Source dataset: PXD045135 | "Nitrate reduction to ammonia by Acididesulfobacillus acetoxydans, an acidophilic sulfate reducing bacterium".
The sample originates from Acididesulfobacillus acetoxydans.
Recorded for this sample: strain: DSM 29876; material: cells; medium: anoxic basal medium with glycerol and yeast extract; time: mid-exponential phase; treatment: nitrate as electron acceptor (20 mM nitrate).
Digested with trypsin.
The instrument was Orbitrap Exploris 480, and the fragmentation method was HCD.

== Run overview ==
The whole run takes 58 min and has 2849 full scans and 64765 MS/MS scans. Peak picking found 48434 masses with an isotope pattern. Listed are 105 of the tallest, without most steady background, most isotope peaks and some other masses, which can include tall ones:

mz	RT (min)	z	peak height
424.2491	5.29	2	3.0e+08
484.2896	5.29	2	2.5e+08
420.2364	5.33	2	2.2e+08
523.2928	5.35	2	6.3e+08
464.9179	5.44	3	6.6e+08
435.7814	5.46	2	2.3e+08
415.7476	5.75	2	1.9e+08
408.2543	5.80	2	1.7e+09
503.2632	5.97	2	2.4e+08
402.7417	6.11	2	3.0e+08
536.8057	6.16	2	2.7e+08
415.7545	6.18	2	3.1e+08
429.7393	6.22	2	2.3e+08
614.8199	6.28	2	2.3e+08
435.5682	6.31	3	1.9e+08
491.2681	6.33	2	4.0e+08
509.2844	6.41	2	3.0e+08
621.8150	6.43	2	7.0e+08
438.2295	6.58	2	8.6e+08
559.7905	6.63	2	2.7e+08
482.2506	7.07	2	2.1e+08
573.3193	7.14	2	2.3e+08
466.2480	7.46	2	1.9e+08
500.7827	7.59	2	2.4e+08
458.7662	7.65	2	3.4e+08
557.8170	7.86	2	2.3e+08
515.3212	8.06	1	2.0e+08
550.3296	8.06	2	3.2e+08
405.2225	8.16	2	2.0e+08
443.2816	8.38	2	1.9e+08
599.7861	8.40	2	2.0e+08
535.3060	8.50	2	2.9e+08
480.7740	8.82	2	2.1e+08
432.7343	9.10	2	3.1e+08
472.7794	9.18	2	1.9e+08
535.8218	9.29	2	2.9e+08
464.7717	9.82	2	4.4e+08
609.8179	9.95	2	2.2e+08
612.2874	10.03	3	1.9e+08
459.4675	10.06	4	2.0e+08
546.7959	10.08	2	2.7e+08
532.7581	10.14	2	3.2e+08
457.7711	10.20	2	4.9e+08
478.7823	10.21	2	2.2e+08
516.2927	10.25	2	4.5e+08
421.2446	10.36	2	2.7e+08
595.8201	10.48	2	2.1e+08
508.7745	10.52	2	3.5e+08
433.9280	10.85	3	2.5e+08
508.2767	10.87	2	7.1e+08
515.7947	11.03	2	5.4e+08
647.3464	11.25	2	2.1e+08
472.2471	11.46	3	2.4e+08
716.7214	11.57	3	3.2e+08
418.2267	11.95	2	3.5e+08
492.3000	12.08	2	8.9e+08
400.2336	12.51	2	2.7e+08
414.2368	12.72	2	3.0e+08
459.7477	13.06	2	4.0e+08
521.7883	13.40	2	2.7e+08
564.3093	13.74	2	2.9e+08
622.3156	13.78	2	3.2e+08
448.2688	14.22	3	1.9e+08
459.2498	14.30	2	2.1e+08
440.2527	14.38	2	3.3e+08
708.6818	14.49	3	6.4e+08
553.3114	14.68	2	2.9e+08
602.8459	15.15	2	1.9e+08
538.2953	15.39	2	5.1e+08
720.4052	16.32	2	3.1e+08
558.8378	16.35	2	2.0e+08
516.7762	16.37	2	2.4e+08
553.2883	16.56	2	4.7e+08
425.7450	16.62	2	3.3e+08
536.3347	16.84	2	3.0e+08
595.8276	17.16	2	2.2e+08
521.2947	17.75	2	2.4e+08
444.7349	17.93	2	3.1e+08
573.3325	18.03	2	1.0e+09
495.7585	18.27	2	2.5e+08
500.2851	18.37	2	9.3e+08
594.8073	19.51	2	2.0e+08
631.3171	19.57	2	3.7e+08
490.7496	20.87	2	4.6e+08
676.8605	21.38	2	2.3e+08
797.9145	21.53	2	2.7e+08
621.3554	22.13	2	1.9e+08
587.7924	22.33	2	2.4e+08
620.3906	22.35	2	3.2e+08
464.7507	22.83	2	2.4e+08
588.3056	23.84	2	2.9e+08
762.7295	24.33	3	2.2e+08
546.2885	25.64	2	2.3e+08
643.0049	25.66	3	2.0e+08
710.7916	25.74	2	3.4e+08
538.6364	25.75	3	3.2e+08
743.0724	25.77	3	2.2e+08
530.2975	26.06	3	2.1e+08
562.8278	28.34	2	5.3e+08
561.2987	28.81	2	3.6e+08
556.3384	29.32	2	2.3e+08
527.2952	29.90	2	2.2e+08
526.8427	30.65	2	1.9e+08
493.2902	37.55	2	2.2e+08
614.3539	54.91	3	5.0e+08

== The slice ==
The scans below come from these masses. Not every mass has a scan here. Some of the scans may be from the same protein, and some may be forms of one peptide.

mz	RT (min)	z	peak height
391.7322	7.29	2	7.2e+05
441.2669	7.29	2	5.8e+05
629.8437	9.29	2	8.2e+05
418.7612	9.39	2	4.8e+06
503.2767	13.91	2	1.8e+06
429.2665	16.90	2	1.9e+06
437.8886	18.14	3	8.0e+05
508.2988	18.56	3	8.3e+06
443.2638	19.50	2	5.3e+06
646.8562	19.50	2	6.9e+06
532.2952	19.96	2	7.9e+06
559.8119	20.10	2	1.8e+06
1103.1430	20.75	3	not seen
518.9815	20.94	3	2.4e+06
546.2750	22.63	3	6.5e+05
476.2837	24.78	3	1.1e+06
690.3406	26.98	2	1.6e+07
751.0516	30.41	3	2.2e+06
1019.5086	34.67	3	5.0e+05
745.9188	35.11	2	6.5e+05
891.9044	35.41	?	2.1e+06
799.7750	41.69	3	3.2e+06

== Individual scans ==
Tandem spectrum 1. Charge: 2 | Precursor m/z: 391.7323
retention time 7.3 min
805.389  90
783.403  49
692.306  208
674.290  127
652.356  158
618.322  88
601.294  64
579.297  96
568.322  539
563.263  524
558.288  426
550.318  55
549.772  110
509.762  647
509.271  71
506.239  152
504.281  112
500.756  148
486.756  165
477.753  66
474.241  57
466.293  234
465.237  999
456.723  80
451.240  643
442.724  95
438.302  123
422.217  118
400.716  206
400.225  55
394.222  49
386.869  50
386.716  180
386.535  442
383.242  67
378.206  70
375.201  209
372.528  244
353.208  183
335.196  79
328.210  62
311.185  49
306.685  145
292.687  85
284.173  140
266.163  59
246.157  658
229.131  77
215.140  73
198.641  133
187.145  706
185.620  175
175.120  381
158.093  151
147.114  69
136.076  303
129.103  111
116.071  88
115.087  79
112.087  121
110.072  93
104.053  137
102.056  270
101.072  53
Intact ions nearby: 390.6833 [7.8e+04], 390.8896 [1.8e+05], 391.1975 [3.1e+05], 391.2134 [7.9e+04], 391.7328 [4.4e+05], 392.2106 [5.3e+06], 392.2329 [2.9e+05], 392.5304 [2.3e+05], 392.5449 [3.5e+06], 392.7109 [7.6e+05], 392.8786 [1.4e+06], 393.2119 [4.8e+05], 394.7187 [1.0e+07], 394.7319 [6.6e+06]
Fragment assignments: no ion series assigned
Possible identities: unidentified

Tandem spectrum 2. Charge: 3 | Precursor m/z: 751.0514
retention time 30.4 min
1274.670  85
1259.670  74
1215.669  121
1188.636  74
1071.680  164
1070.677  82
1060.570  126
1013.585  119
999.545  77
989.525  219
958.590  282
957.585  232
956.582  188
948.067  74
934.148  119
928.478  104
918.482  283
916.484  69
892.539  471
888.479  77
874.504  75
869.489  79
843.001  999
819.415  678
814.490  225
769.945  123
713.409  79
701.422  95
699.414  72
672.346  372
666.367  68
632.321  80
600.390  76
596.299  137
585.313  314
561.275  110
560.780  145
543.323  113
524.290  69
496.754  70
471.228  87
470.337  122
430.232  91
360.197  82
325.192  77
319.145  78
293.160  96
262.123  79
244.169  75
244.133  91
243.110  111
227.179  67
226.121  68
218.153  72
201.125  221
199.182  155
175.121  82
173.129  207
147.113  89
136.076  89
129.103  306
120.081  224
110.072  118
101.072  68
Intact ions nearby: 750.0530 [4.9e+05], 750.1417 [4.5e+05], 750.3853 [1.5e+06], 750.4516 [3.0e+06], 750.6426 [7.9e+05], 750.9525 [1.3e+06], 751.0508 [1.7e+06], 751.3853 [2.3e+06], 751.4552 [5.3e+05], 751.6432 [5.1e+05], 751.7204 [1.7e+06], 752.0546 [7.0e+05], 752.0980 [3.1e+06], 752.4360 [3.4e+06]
Fragment assignments:
175.121 y1 +R
360.197 y3 +GQ
585.313 y5 +PQ
293.160 y5++
672.346 y6 +S
819.415 y7 +F
918.482 y8 +V
989.525 y9 +A
1060.570 y10 +A
1188.636 y12 +GA
1259.670 y13 +A
262.123 b2 +FN
319.145 b3 +G
471.228 y4-NH3
226.121 int GVS-H2O
244.133 int GVS
325.192 int PVQ
524.290 int PVQAGA
101.072 imm Q
120.081 imm F
136.076 imm Y
Possible identities:
* FNGVSYPVQAGAAAVFSPQGQR | very strong, 99%
From: LL-diaminopimelate aminotransferase (dapL, A0A8S0WVK0)

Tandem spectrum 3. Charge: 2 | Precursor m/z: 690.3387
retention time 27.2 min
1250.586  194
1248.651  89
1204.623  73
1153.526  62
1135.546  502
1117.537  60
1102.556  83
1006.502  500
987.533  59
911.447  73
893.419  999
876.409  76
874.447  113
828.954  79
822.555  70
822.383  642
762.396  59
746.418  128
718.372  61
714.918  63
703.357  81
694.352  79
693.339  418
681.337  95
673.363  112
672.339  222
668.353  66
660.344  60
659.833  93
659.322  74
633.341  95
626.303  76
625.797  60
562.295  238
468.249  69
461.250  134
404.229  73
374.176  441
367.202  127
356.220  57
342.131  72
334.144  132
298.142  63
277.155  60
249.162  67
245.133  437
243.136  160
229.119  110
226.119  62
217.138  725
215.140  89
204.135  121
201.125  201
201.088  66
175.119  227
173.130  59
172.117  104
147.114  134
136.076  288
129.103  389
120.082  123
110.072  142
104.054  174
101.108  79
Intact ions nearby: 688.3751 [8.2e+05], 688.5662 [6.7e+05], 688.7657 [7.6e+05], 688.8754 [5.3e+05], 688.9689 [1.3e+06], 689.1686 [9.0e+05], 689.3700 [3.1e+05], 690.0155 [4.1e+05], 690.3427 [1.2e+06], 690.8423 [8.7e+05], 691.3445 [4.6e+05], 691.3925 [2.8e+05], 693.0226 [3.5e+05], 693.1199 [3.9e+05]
Fragment assignments:
175.119 y1 +R
404.229 y3 +QT
461.250 y4 +G
562.295 y5 +T
693.339 y6 +M
822.383 y7 +E
893.419 y8 +A
1006.502 y9 +L
1135.546 y10 +E
245.133 b2 +ML
374.176 b3 +E
1117.537 y10-H2O
217.138 a2
681.337 precursor-H2O++
201.088 int AE
215.140 int LE-CO
243.136 int LE
356.220 int LEL
104.054 imm M
Possible identities:
* MLELAEMTGQTR | very strong, 99%
From: Methyl-accepting chemotaxis protein (DEACI_0123, A0A8S0XUJ7)
Probably co-isolated: KPDEFFFTYGK/2 at m/z 689.84, with y1 147.114, y2 204.135, y3 367.202, y4 468.249, y9 1153.526, y10 1250.586

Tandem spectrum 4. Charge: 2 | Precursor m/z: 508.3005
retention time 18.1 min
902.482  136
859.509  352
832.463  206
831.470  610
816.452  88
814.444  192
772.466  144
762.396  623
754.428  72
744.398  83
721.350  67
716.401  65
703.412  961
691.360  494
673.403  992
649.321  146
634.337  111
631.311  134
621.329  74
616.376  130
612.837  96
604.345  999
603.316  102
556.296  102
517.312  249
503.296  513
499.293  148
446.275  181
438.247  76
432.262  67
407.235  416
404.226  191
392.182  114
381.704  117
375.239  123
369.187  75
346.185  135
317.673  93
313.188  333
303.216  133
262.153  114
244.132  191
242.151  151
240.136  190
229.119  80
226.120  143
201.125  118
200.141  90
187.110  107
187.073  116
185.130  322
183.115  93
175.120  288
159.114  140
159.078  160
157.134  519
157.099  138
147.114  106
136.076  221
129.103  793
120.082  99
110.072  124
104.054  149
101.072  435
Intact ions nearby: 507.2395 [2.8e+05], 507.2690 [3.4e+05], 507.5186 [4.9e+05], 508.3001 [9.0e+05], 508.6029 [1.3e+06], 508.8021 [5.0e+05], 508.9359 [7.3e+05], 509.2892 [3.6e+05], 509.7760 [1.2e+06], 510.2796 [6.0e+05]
Fragment assignments:
175.120 y1 +R
262.153 y2 +S
375.239 y3 +L
446.275 y4 +A
517.312 y5 +A
604.345 y6 +S
703.412 y7 +V
831.470 y8 +Q
185.130 b2 +AL
313.188 b3 +Q
499.293 b5 +VS
814.444 y8-NH3
407.235 y8-H2O++
157.134 a2
101.072 imm Q
Possible identities:
* ALQVSAALSR | very strong, 99%
From: Methyl-accepting chemotaxis protein (DEACI_0123, A0A8S0XUJ7)
Probably co-isolated: EKLDYIAGMAEKR/3 at m/z 508.60, with y2 303.216, y3 432.262, y4 503.296, y5 634.337, b5 649.321, y6 691.360, y7 762.396

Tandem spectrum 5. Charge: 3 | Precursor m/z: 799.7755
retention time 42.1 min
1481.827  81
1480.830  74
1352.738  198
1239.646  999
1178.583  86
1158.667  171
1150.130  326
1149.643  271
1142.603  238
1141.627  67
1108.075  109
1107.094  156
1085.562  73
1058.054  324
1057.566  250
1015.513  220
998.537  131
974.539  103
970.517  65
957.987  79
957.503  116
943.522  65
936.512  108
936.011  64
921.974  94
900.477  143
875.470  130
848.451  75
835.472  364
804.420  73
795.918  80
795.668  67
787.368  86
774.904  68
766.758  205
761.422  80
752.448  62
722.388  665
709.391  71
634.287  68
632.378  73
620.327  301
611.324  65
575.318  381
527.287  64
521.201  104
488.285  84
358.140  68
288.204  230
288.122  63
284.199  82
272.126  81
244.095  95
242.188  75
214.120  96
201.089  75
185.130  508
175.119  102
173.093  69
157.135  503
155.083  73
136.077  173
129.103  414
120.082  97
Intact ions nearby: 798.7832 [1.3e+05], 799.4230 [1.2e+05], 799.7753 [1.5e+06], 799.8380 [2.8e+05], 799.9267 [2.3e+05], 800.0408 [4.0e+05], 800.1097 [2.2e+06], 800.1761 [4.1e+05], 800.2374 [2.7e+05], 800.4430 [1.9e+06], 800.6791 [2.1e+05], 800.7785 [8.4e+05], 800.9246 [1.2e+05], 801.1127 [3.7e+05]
Fragment assignments:
175.119 y1 +R
488.285 y4 +EIA
575.318 y5 +S
722.388 y6 +F
835.472 y7 +L
998.537 y8 +Y
1085.562 y9 +S
1142.603 y10 +G
1239.646 y11 +P
620.327 y11++
1352.738 y12 +L
1480.830 y13 +K
936.011 y16++ +NYL
1057.566 y18++ +NE
1107.094 y19++ +V
185.130 b2 +AL
284.199 b3 +V
527.287 b5 +NE
1158.667 b10
611.324 y11-H2O++
787.368 b7-NH3
1141.627 b10-NH3
157.135 a2
155.083 int PG
214.120 int VN
242.188 int LK
244.095 int NE
358.140 int NEN
521.201 int NENY
120.082 imm F
136.077 imm Y
936.512 y16++ isotope
1481.827 y13 isotope
Possible identities:
* ALVNENYLKLPGSYLFSEIAR | very strong, 99%
From: LL-diaminopimelate aminotransferase (dapL, A0A8S0WVK0)

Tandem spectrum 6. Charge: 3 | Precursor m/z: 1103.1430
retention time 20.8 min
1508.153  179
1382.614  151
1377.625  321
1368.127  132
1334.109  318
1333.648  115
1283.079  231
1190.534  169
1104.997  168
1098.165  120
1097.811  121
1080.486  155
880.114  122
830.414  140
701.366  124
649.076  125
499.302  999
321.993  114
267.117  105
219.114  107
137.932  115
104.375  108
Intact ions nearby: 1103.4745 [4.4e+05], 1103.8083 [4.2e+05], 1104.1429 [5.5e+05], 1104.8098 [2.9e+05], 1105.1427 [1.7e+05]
Fragment assignments: no ion series assigned
Possible identities: no confident match

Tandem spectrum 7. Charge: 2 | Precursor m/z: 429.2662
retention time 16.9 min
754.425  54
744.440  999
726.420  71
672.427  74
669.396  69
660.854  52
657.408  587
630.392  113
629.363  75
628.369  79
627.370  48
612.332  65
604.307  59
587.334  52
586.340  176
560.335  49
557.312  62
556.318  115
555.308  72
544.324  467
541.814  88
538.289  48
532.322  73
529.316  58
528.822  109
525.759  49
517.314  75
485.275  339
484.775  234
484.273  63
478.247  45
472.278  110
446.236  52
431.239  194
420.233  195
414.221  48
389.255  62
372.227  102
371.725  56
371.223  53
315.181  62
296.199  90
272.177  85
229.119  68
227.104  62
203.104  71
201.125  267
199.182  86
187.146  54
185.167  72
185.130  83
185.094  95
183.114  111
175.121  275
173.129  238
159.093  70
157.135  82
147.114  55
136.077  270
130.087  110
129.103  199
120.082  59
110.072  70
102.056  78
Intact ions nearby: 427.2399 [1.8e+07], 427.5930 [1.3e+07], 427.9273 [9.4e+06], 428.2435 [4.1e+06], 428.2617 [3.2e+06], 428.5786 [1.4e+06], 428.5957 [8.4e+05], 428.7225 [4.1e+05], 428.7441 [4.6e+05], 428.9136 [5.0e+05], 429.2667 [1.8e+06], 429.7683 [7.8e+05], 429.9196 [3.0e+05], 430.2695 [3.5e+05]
Fragment assignments:
175.121 y1 +R
431.239 y3 +QQ
544.324 y4 +L
657.408 y5 +L
744.440 y6 +S
201.125 b2 +IS
183.114 b2-H2O
296.199 b3-H2O
173.129 a2
Possible identities:
* ISLLQQR | very strong, 99%
From: Methyl-accepting chemotaxis protein (DEACI_0123, A0A8S0XUJ7)

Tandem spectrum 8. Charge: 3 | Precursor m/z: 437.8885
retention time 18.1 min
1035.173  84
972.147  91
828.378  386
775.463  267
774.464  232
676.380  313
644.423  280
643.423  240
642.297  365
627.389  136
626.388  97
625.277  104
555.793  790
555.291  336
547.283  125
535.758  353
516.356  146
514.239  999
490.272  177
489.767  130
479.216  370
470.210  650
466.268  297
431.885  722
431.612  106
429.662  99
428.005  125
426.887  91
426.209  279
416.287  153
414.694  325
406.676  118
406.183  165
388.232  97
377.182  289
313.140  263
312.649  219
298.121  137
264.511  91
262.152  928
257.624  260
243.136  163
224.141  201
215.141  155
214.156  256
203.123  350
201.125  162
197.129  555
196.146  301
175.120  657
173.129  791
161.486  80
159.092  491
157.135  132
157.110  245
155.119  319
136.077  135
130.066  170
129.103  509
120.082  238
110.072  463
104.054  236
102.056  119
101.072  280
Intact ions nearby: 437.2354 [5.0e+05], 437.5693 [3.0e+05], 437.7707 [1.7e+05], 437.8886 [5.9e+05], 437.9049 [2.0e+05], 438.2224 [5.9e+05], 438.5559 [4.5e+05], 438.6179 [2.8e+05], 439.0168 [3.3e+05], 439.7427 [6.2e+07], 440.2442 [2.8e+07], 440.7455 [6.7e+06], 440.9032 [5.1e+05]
Fragment assignments:
175.120 y1 +R
262.152 y2 +S
377.182 y3 +D
514.239 y4 +H
257.624 y4++
642.297 y5 +Q
828.378 y6 +W
414.694 y6++
479.216 y7++ +E
535.758 y8++ +L
157.110 y1-H2O
625.277 y5-NH3
312.649 y5-H2O++
313.140 y5-NH3++
406.183 y6-NH3++
470.210 y7-H2O++
224.141 b2-H2O
466.268 b4-H2O
101.072 a1
214.156 a2
431.885 precursor-H2O+++
215.141 int LE-CO
243.136 int LE
102.056 imm E
110.072 imm H
159.092 imm W
Possible identities:
* QLLEWQHDSR | very strong, 99%
From: GTP diphosphokinase (DEACI_2374, A0A8S0XXG4)

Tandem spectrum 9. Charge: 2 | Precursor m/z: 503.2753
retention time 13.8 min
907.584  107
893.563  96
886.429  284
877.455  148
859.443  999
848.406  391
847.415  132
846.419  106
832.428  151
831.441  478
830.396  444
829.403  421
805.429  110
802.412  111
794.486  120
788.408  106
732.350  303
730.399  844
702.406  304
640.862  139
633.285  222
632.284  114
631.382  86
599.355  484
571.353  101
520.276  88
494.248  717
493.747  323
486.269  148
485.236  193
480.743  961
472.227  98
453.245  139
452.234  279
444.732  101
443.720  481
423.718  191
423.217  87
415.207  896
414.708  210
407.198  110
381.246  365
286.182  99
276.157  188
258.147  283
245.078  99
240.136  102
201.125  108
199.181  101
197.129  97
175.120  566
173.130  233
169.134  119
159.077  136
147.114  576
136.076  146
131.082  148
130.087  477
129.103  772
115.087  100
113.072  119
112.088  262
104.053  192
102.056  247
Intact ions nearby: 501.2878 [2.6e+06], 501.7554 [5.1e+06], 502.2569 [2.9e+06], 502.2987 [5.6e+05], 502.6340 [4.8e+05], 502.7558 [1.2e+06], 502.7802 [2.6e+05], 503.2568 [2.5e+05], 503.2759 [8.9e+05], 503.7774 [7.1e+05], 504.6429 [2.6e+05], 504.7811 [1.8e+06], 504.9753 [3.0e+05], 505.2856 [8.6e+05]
Fragment assignments:
147.114 y1 +K
276.157 y2 +E
407.198 y3 +M
805.429 y6 +REL
201.125 b2 +SI
486.269 b4 +RE
599.355 b5 +L
730.399 b6 +M
859.443 b7 +E
129.103 y1-H2O
130.087 y1-NH3
258.147 y2-H2O
788.408 y6-NH3
173.130 a2
702.406 a6
831.441 a7
102.056 imm E
104.053 imm M
112.088 imm R-NH3
Possible identities:
* SIRELMEK | very strong, 99%
From: GTP diphosphokinase (DEACI_2374, A0A8S0XXG4)

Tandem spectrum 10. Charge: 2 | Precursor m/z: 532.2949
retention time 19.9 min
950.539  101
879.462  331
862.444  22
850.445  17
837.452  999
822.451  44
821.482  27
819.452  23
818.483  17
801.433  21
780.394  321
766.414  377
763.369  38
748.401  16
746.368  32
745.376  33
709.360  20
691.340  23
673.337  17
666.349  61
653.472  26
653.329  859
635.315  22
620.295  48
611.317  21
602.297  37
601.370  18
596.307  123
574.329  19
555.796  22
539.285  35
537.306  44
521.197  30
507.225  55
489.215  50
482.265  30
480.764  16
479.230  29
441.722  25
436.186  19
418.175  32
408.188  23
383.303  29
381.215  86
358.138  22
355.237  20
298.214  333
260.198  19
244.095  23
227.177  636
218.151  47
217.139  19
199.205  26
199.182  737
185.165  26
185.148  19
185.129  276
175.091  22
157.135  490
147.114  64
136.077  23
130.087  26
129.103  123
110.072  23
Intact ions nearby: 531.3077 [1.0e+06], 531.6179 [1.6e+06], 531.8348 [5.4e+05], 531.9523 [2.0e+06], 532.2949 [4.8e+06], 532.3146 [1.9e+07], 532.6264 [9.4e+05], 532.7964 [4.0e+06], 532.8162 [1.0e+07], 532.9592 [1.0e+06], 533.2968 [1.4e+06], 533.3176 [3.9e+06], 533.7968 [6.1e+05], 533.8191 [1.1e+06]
Fragment assignments:
147.114 y1 +K
260.198 y2 +L
537.306 y4 +NY
666.349 y5 +E
780.394 y6 +N
879.462 y7 +V
185.129 b2 +AL
129.103 y1-H2O
130.087 y1-NH3
763.369 y6-NH3
862.444 y7-NH3
381.215 b4-NH3
157.135 a2
358.138 int NEN
136.077 imm Y
Possible identities:
* ALVNENYLK | very strong, 99%
From: LL-diaminopimelate aminotransferase (dapL, A0A8S0WVK0)
Probably co-isolated: LLAIGGGTYAK/2 at m/z 532.31, with y2 218.151, b2 227.177, b3 298.214, y4 482.265, y5 539.285, y6 596.307, y7 653.329, y8 766.414, y9 837.452, y10 950.539

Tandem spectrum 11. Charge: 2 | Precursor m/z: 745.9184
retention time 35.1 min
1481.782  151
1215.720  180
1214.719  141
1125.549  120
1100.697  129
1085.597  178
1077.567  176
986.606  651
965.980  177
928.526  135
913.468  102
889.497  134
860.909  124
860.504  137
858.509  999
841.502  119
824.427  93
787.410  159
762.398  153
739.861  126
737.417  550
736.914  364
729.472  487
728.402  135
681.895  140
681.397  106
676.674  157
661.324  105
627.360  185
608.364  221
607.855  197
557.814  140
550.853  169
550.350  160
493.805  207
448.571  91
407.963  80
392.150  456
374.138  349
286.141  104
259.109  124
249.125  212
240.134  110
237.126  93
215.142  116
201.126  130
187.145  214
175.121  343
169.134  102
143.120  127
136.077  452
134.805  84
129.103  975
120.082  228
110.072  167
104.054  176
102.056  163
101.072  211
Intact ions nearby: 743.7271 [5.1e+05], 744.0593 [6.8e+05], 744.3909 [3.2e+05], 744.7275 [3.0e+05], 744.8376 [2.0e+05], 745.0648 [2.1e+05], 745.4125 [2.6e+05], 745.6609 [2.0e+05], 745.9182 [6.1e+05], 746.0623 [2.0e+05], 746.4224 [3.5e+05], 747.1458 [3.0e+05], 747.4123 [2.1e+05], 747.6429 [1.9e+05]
Fragment assignments:
175.121 y1 +R
729.472 y6
858.509 y7 +E
986.606 y8 +K
493.805 y8++
550.350 y9++ +L
1214.719 y10 +D
607.855 y10++
681.397 y11++ +F
392.150 b3 +EFD
259.109 b2-H2O
374.138 b3-H2O
102.056 a1
249.125 a2
736.914 precursor-H2O++
737.417 precursor-NH3++
201.126 int SL
101.072 imm Q
120.082 imm F
550.853 y9++ isotope
681.895 y11++ isotope
1215.720 y10 isotope
Possible identities:
* EFDLKESLQLLR | very strong, 99%
From: Methyl-accepting chemotaxis protein (DEACI_0123, A0A8S0XUJ7)

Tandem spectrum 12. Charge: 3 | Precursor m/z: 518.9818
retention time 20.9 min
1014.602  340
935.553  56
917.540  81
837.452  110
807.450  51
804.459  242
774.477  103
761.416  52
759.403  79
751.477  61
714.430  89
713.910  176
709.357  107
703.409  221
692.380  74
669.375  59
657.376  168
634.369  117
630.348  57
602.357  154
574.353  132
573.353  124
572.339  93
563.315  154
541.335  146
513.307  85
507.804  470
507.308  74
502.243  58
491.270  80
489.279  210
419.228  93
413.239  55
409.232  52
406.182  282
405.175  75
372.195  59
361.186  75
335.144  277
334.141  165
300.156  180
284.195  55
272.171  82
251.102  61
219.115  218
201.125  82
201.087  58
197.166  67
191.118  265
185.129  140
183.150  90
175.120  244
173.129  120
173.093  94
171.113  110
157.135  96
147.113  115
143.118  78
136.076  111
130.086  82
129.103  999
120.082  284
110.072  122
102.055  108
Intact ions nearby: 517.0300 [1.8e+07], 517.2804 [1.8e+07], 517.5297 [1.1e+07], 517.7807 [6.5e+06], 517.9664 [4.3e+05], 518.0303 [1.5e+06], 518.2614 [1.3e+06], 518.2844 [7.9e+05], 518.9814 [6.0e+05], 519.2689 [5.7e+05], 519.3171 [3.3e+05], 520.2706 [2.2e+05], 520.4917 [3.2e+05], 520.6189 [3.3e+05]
Fragment assignments:
175.120 y1 +R
361.186 y3 +AD
489.279 y4 +K
602.357 y5 +L
703.409 y6 +T
804.459 y7 +T
917.540 y8 +L
1014.602 y9 +P
507.804 y9++
657.376 y12++ +GLE
713.910 y13++ +L
541.335 b5
751.477 b7 +PL
563.315 y10-H2O++
935.553 b9-H2O
513.307 precursor-NH3+++
284.195 int LGL
300.156 int GLE
413.239 int LGLE
102.055 imm E
Possible identities:
* KLGLEPLTTLKADR | very strong, 99%
From: GTP diphosphokinase (DEACI_2374, A0A8S0XXG4)

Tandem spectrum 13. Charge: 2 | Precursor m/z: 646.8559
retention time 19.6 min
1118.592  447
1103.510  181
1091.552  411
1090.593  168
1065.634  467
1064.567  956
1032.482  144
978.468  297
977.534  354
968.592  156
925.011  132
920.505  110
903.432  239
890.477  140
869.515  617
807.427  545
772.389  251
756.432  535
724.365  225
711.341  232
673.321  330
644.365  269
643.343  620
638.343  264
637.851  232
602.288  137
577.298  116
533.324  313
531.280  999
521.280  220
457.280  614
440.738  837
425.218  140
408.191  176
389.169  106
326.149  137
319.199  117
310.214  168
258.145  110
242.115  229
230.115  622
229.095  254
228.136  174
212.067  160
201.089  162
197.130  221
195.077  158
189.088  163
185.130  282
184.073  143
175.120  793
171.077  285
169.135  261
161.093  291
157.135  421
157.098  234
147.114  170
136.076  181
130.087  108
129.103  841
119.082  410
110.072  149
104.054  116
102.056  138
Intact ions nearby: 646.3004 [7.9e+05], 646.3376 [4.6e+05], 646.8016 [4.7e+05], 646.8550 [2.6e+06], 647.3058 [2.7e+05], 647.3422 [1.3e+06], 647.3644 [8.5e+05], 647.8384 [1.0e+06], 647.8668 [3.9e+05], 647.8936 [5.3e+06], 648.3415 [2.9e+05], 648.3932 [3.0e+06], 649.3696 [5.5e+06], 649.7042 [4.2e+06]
Fragment assignments:
175.120 y1 +R
577.298 y5
724.365 y6 +F
440.738 y7++ +R
185.130 b2 +AI
890.477 b8
1118.592 b10 +VE
978.468 y8-NH3
1091.552 y9-NH3
157.135 a2
1090.593 a10
637.851 precursor-H2O++
638.343 precursor-NH3++
102.056 imm E
Possible identities:
* AIIDRFSSVER | very strong, 99%
From: Methyl-accepting chemotaxis protein (DEACI_0123, A0A8S0XUJ7)
Probably co-isolated: TSAEMVAYYEK/2 at m/z 646.30, with y1 147.114, b2 189.088, b4 389.169, y4 602.288, y5 673.321, y6 772.389, y7 903.432, y8 1032.482, y9 1103.510

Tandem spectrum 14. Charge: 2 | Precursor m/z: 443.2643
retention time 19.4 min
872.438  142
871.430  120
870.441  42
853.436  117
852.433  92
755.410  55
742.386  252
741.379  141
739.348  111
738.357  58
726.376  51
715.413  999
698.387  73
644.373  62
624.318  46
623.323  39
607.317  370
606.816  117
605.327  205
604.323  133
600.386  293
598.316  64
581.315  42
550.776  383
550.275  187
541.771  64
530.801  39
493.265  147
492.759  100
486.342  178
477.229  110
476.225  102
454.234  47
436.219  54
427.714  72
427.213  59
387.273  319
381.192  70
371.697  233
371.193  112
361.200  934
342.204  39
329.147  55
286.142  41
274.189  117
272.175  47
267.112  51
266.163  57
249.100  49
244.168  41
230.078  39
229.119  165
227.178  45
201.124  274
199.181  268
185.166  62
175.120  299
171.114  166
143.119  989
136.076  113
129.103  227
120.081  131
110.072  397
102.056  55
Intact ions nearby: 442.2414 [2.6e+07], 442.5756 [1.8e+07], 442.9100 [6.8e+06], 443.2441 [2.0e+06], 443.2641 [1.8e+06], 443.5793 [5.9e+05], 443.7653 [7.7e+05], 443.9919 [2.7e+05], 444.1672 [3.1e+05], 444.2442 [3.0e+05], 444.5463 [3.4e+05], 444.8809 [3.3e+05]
Fragment assignments:
175.120 y1 +R
274.189 y2 +V
387.273 y3 +L
486.342 y4 +V
600.386 y5 +N
715.413 y6 +D
171.114 b2 +GI
286.142 b3 +D
698.387 y6-NH3
143.119 a2
329.147 int DNV
Possible identities:
* GIDNVLVR | very strong, 99%
From: GTP diphosphokinase (DEACI_2374, A0A8S0XXG4)
Probably co-isolated: ILDLEHKDWR/3 at m/z 442.24, with b2 227.178, b3 342.204, y2 361.200, y3 476.225, y4 604.323, y5 741.379

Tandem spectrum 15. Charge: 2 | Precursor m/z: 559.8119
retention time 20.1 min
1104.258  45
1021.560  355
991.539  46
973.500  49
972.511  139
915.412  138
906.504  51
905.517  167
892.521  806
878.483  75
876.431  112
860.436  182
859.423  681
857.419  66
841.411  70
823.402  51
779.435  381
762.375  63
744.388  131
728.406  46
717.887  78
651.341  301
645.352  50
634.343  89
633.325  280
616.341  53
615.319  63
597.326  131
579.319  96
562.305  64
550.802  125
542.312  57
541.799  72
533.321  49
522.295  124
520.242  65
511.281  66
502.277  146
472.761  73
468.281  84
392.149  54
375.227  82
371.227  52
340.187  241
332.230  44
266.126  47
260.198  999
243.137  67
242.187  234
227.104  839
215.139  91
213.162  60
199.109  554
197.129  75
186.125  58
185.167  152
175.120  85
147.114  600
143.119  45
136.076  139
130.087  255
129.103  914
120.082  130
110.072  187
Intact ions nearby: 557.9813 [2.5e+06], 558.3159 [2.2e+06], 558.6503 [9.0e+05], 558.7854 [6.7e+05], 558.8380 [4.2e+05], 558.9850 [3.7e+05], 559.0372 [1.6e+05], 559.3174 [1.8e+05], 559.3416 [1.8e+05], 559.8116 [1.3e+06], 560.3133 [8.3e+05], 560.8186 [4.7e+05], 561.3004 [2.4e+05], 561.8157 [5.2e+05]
Fragment assignments:
147.114 y1 +K
260.198 y2 +L
375.227 y3 +D
522.295 y4 +F
651.341 y5 +E
779.435 y6 +K
892.521 y7 +L
1021.560 y8 +E
511.281 y8++
227.104 b2 +PE
340.187 b3 +L
468.281 b4 +K
597.326 b5 +E
744.388 b6 +F
859.423 b7 +D
972.511 b8 +L
129.103 y1-H2O
130.087 y1-NH3
242.187 y2-H2O
633.325 y5-H2O
502.277 y8-H2O++
579.319 b5-H2O
841.411 b7-H2O
199.109 a2
550.802 precursor-H2O++
215.139 int EL-CO
243.137 int EL
392.149 int EFD
520.242 int KEFD
120.082 imm F
Possible identities:
* PELKEFDLK | very strong, 99%
From: Methyl-accepting chemotaxis protein (DEACI_0123, A0A8S0XUJ7)

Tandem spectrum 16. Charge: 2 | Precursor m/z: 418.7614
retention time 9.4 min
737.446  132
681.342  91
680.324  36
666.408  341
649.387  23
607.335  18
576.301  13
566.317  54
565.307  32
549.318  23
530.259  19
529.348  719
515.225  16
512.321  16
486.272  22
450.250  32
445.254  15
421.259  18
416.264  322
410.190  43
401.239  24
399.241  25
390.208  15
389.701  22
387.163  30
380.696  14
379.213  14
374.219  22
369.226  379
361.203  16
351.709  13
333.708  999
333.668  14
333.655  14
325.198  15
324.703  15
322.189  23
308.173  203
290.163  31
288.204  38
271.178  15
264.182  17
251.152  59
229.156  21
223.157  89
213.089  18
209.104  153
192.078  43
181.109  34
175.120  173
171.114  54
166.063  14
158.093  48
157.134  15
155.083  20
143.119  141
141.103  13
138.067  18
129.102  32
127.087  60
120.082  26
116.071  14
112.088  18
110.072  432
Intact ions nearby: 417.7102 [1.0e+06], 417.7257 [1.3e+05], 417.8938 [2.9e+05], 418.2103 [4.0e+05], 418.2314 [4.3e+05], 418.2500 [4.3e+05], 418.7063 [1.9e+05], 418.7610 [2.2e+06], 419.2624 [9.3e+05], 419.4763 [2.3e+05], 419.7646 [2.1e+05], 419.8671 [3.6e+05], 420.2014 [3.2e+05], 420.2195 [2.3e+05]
Fragment assignments:
175.120 y1 +R
288.204 y2 +L
416.264 y3 +Q
529.348 y4 +I
666.408 y5 +H
333.708 y5++
737.446 y6 +A
369.226 y6++
171.114 b2 +VA
308.173 b3 +H
421.259 b4 +I
549.318 b5 +Q
158.093 y1-NH3
271.178 y2-NH3
399.241 y3-NH3
512.321 y4-NH3
649.387 y5-NH3
290.163 b3-H2O
143.119 a2
181.109 int AH-CO
209.104 int AH
223.157 int HI-CO
251.152 int HI
322.189 int AHI
379.213 int HIQ
450.250 int AHIQ
110.072 imm H
112.088 imm R-NH3
Possible identities:
* VAHIQLR | very strong, 99%
From: GTP diphosphokinase (DEACI_2374, A0A8S0XXG4)

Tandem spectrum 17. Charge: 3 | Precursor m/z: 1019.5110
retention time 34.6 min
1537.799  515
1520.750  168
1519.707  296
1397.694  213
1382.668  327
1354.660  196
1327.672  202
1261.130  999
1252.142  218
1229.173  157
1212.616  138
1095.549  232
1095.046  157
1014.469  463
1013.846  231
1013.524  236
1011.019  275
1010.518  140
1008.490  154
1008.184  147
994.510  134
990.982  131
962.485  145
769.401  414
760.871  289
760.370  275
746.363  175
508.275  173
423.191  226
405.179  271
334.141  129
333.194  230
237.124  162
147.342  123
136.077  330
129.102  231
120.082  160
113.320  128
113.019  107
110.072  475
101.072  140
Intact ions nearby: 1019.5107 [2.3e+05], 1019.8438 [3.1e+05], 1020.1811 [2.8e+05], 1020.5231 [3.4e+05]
Fragment assignments: no ion series assigned
Possible identities: no confident match

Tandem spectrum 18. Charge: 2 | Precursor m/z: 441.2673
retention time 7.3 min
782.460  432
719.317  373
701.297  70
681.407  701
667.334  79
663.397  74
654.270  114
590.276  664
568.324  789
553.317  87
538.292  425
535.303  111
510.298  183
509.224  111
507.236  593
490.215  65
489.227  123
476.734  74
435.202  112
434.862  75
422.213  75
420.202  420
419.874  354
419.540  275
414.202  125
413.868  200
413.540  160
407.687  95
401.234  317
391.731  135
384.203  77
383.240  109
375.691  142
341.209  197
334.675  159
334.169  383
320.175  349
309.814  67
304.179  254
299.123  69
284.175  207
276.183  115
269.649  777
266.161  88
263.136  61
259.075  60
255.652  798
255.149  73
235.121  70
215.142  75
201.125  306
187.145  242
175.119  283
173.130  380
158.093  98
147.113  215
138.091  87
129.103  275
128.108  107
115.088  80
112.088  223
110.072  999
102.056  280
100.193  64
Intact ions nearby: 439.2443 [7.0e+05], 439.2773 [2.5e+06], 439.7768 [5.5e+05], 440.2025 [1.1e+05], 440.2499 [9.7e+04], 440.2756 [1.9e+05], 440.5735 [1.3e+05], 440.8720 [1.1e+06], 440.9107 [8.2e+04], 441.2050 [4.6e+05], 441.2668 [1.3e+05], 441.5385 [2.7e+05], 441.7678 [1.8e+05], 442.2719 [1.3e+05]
Fragment assignments:
147.113 y1 +K
284.175 y2 +H
383.240 y3 +V
568.324 y5 +GQ
681.407 y6 +I
341.209 y6++
782.460 y7 +T
391.731 y7++
201.125 b2 +VT
129.103 y1-H2O
266.161 y2-H2O
173.130 a2
110.072 imm H
Possible identities:
* VTIGQVHK | very strong, 99%
From: Methyl-accepting chemotaxis protein (DEACI_0123, A0A8S0XUJ7)
Probably co-isolated: RFPHEM(ox)SGGMR/3 at m/z 440.87, with y1 175.119, b2 304.179, b3 401.234, y4 420.202, y5 507.236, b4 538.292, y6 654.270, b5 667.334

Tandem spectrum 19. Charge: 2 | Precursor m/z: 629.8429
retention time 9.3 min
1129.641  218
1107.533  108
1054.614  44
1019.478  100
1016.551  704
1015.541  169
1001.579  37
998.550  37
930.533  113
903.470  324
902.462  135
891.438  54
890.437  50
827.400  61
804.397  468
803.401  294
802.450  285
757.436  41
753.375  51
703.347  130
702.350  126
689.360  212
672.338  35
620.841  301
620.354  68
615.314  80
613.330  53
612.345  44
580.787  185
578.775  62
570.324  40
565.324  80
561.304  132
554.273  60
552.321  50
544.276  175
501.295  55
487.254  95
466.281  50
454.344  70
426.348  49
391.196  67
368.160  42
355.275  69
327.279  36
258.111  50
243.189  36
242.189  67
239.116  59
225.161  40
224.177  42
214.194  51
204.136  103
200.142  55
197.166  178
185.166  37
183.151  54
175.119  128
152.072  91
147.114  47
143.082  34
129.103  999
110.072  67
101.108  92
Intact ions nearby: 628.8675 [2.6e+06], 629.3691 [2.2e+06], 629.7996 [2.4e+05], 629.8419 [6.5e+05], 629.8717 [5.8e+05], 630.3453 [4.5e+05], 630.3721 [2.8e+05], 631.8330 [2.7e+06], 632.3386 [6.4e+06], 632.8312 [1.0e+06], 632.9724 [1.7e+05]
Fragment assignments:
175.119 y1 +R
391.196 y3 +SE
561.304 y5 +GI
689.360 y6 +Q
802.450 y7 +I
930.533 y8 +K
1001.579 y9 +A
501.295 y9++
1129.641 y11 +GA
565.324 y11++
258.111 b3 +EGA
570.324 b6 +AKI
487.254 y4-NH3
544.276 y5-NH3
672.338 y6-NH3
1054.614 y10-H2O
552.321 b6-H2O
620.841 precursor-H2O++
101.108 imm K
Possible identities:
* EGAAKIQGISER | very strong, 99%
From: Methyl-accepting chemotaxis protein (DEACI_0123, A0A8S0XUJ7)
Probably co-isolated: KILVTSAGPGEGK/2 at m/z 628.87, with y1 147.114, y2 204.136, b2 242.189, b3 355.275, b4 454.344, y7 615.314, y8 702.350, y10 902.462

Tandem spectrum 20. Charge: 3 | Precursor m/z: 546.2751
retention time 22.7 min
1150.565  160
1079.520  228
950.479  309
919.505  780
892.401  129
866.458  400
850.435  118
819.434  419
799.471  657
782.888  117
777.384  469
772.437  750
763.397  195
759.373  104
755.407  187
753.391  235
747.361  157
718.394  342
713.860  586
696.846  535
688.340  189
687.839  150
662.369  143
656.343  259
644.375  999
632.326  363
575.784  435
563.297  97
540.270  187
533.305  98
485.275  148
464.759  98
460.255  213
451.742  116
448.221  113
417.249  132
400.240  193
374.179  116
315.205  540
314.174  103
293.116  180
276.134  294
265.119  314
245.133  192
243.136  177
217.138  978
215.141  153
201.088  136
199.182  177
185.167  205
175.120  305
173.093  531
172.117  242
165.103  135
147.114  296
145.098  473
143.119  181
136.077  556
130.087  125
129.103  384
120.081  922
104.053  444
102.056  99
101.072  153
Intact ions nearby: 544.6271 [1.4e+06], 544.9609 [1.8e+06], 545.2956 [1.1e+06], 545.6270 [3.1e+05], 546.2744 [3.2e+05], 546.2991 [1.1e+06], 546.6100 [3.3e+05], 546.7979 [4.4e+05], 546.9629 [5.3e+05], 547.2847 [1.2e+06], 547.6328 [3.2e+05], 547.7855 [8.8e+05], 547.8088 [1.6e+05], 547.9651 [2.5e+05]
Compared with scan 3, the neutral mass is about 257.14 Da heavier. Shared peaks include that scan's b2 and b3. Shifted by that mass: scan 3's y4 to 718.394 (y6 here), y5 to 819.434 (y7 here), y6 to 950.479 (y8 here), y7 to 1079.520 (y9 here), y8 to 1150.565 (y10 here).
Fragment assignments:
147.114 y1 +K
533.305 y4 +TRE
718.394 y6 +GQ
819.434 y7 +T
950.479 y8 +M
1079.520 y9 +E
540.270 y9++
1150.565 y10 +A
575.784 y10++
632.326 y11++ +L
696.846 y12++ +E
753.391 y13++ +L
245.133 b2 +ML
374.179 b3 +E
129.103 y1-H2O
130.087 y1-NH3
687.839 y12-H2O++
688.340 y12-NH3++
217.138 a2
314.174 int ELA
101.072 imm Q
102.056 imm E
104.053 imm M
Possible identities:
* MLELAEMTGQTREK | very strong, 99%
From: Methyl-accepting chemotaxis protein (DEACI_0123, A0A8S0XUJ7)
Probably co-isolated: TAFQVQLER/2 at m/z 546.30, with b2 173.093, y1 175.120, y3 417.249, b4 448.221, y5 644.375, y6 772.437, y7 919.505

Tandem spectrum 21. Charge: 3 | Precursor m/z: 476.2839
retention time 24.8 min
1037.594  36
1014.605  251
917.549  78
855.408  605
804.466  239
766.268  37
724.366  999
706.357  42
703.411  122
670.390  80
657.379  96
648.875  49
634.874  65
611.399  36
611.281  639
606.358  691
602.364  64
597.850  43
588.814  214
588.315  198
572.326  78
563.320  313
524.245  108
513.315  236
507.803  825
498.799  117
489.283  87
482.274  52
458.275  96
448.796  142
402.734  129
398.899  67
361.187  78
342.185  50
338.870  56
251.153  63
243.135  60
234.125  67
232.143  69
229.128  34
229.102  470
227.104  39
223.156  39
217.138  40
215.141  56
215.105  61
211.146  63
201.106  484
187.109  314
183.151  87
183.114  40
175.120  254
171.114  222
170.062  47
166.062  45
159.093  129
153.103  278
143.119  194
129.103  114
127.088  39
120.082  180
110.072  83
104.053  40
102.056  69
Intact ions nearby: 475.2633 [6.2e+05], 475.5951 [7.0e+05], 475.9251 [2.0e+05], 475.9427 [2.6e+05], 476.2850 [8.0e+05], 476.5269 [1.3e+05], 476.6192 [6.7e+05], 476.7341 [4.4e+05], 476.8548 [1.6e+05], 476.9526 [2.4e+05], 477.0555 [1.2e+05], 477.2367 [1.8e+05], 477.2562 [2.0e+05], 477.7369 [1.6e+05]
Relative to scan 12, this peptide measures about 128.09 Da lighter. Shared peaks include scan 12's y4, y5, y6, y7, y8, y9, y9++ and y12++.
Fragment assignments:
175.120 y1 +R
361.187 y3 +AD
489.283 y4 +K
602.364 y5 +L
703.411 y6 +T
804.466 y7 +T
402.734 y7++
917.549 y8 +L
1014.605 y9 +P
507.803 y9++
572.326 y10++ +E
657.379 y12++ +GL
171.114 b2 +LG
498.799 y9-H2O++
563.320 y10-H2O++
648.875 y12-NH3++
153.103 b2-H2O
143.119 a2
102.056 imm E
Possible identities:
* LGLEPLTTLKADR | very strong, 99%
From: GTP diphosphokinase (DEACI_2374, A0A8S0XXG4)

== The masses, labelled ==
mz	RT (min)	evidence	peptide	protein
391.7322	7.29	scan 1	not assigned	-
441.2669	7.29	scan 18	VTIGQVHK	Methyl-accepting chemotaxis protein (A0A8S0XUJ7)
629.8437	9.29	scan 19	EGAAKIQGISER	Methyl-accepting chemotaxis protein (A0A8S0XUJ7)
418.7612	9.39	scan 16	VAHIQLR	GTP diphosphokinase (A0A8S0XXG4)
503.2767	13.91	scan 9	SIRELMEK	GTP diphosphokinase (A0A8S0XXG4)
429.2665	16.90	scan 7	ISLLQQR	Methyl-accepting chemotaxis protein (A0A8S0XUJ7)
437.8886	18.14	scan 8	QLLEWQHDSR	GTP diphosphokinase (A0A8S0XXG4)
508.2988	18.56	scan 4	ALQVSAALSR	Methyl-accepting chemotaxis protein (A0A8S0XUJ7)
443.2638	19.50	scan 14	GIDNVLVR	GTP diphosphokinase (A0A8S0XXG4)
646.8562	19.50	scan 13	AIIDRFSSVER	Methyl-accepting chemotaxis protein (A0A8S0XUJ7)
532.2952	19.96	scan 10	ALVNENYLK	dapL
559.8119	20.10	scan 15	PELKEFDLK	Methyl-accepting chemotaxis protein (A0A8S0XUJ7)
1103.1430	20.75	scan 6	not assigned	-
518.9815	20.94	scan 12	KLGLEPLTTLKADR	GTP diphosphokinase (A0A8S0XXG4)
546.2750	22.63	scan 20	MLELAEMTGQTREK	Methyl-accepting chemotaxis protein (A0A8S0XUJ7)
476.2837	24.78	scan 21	LGLEPLTTLKADR	GTP diphosphokinase (A0A8S0XXG4)
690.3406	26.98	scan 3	MLELAEMTGQTR	Methyl-accepting chemotaxis protein (A0A8S0XUJ7)
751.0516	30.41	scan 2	FNGVSYPVQAGAAAVFSPQGQR	dapL
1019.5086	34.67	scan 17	not assigned	-
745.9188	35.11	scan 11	EFDLKESLQLLR	Methyl-accepting chemotaxis protein (A0A8S0XUJ7)
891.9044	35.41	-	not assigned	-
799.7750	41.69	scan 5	ALVNENYLKLPGSYLFSEIAR	dapL

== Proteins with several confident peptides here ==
- Scans 2, 5 and 10: 3 peptides of LL-diaminopimelate aminotransferase (dapL, A0A8S0WVK0). These scans cover residues 2-22 and 291-312 of its 410 residues.
- Scans 3, 4, 7, 11, 13, 15, 18, 19 and 20: 9 peptides of Methyl-accepting chemotaxis protein (DEACI_0123, A0A8S0XUJ7). These scans cover residues 2-17, 56-66, 92-99, 134-143, 177-183 and 232-257 of its 418 residues.
- Scans 8, 9, 12, 14, 16 and 21: 6 peptides of GTP diphosphokinase (DEACI_2374, A0A8S0XXG4). These scans cover residues 2-9, 360-369, 496-509, 579-586 and 684-690 of its 722 residues.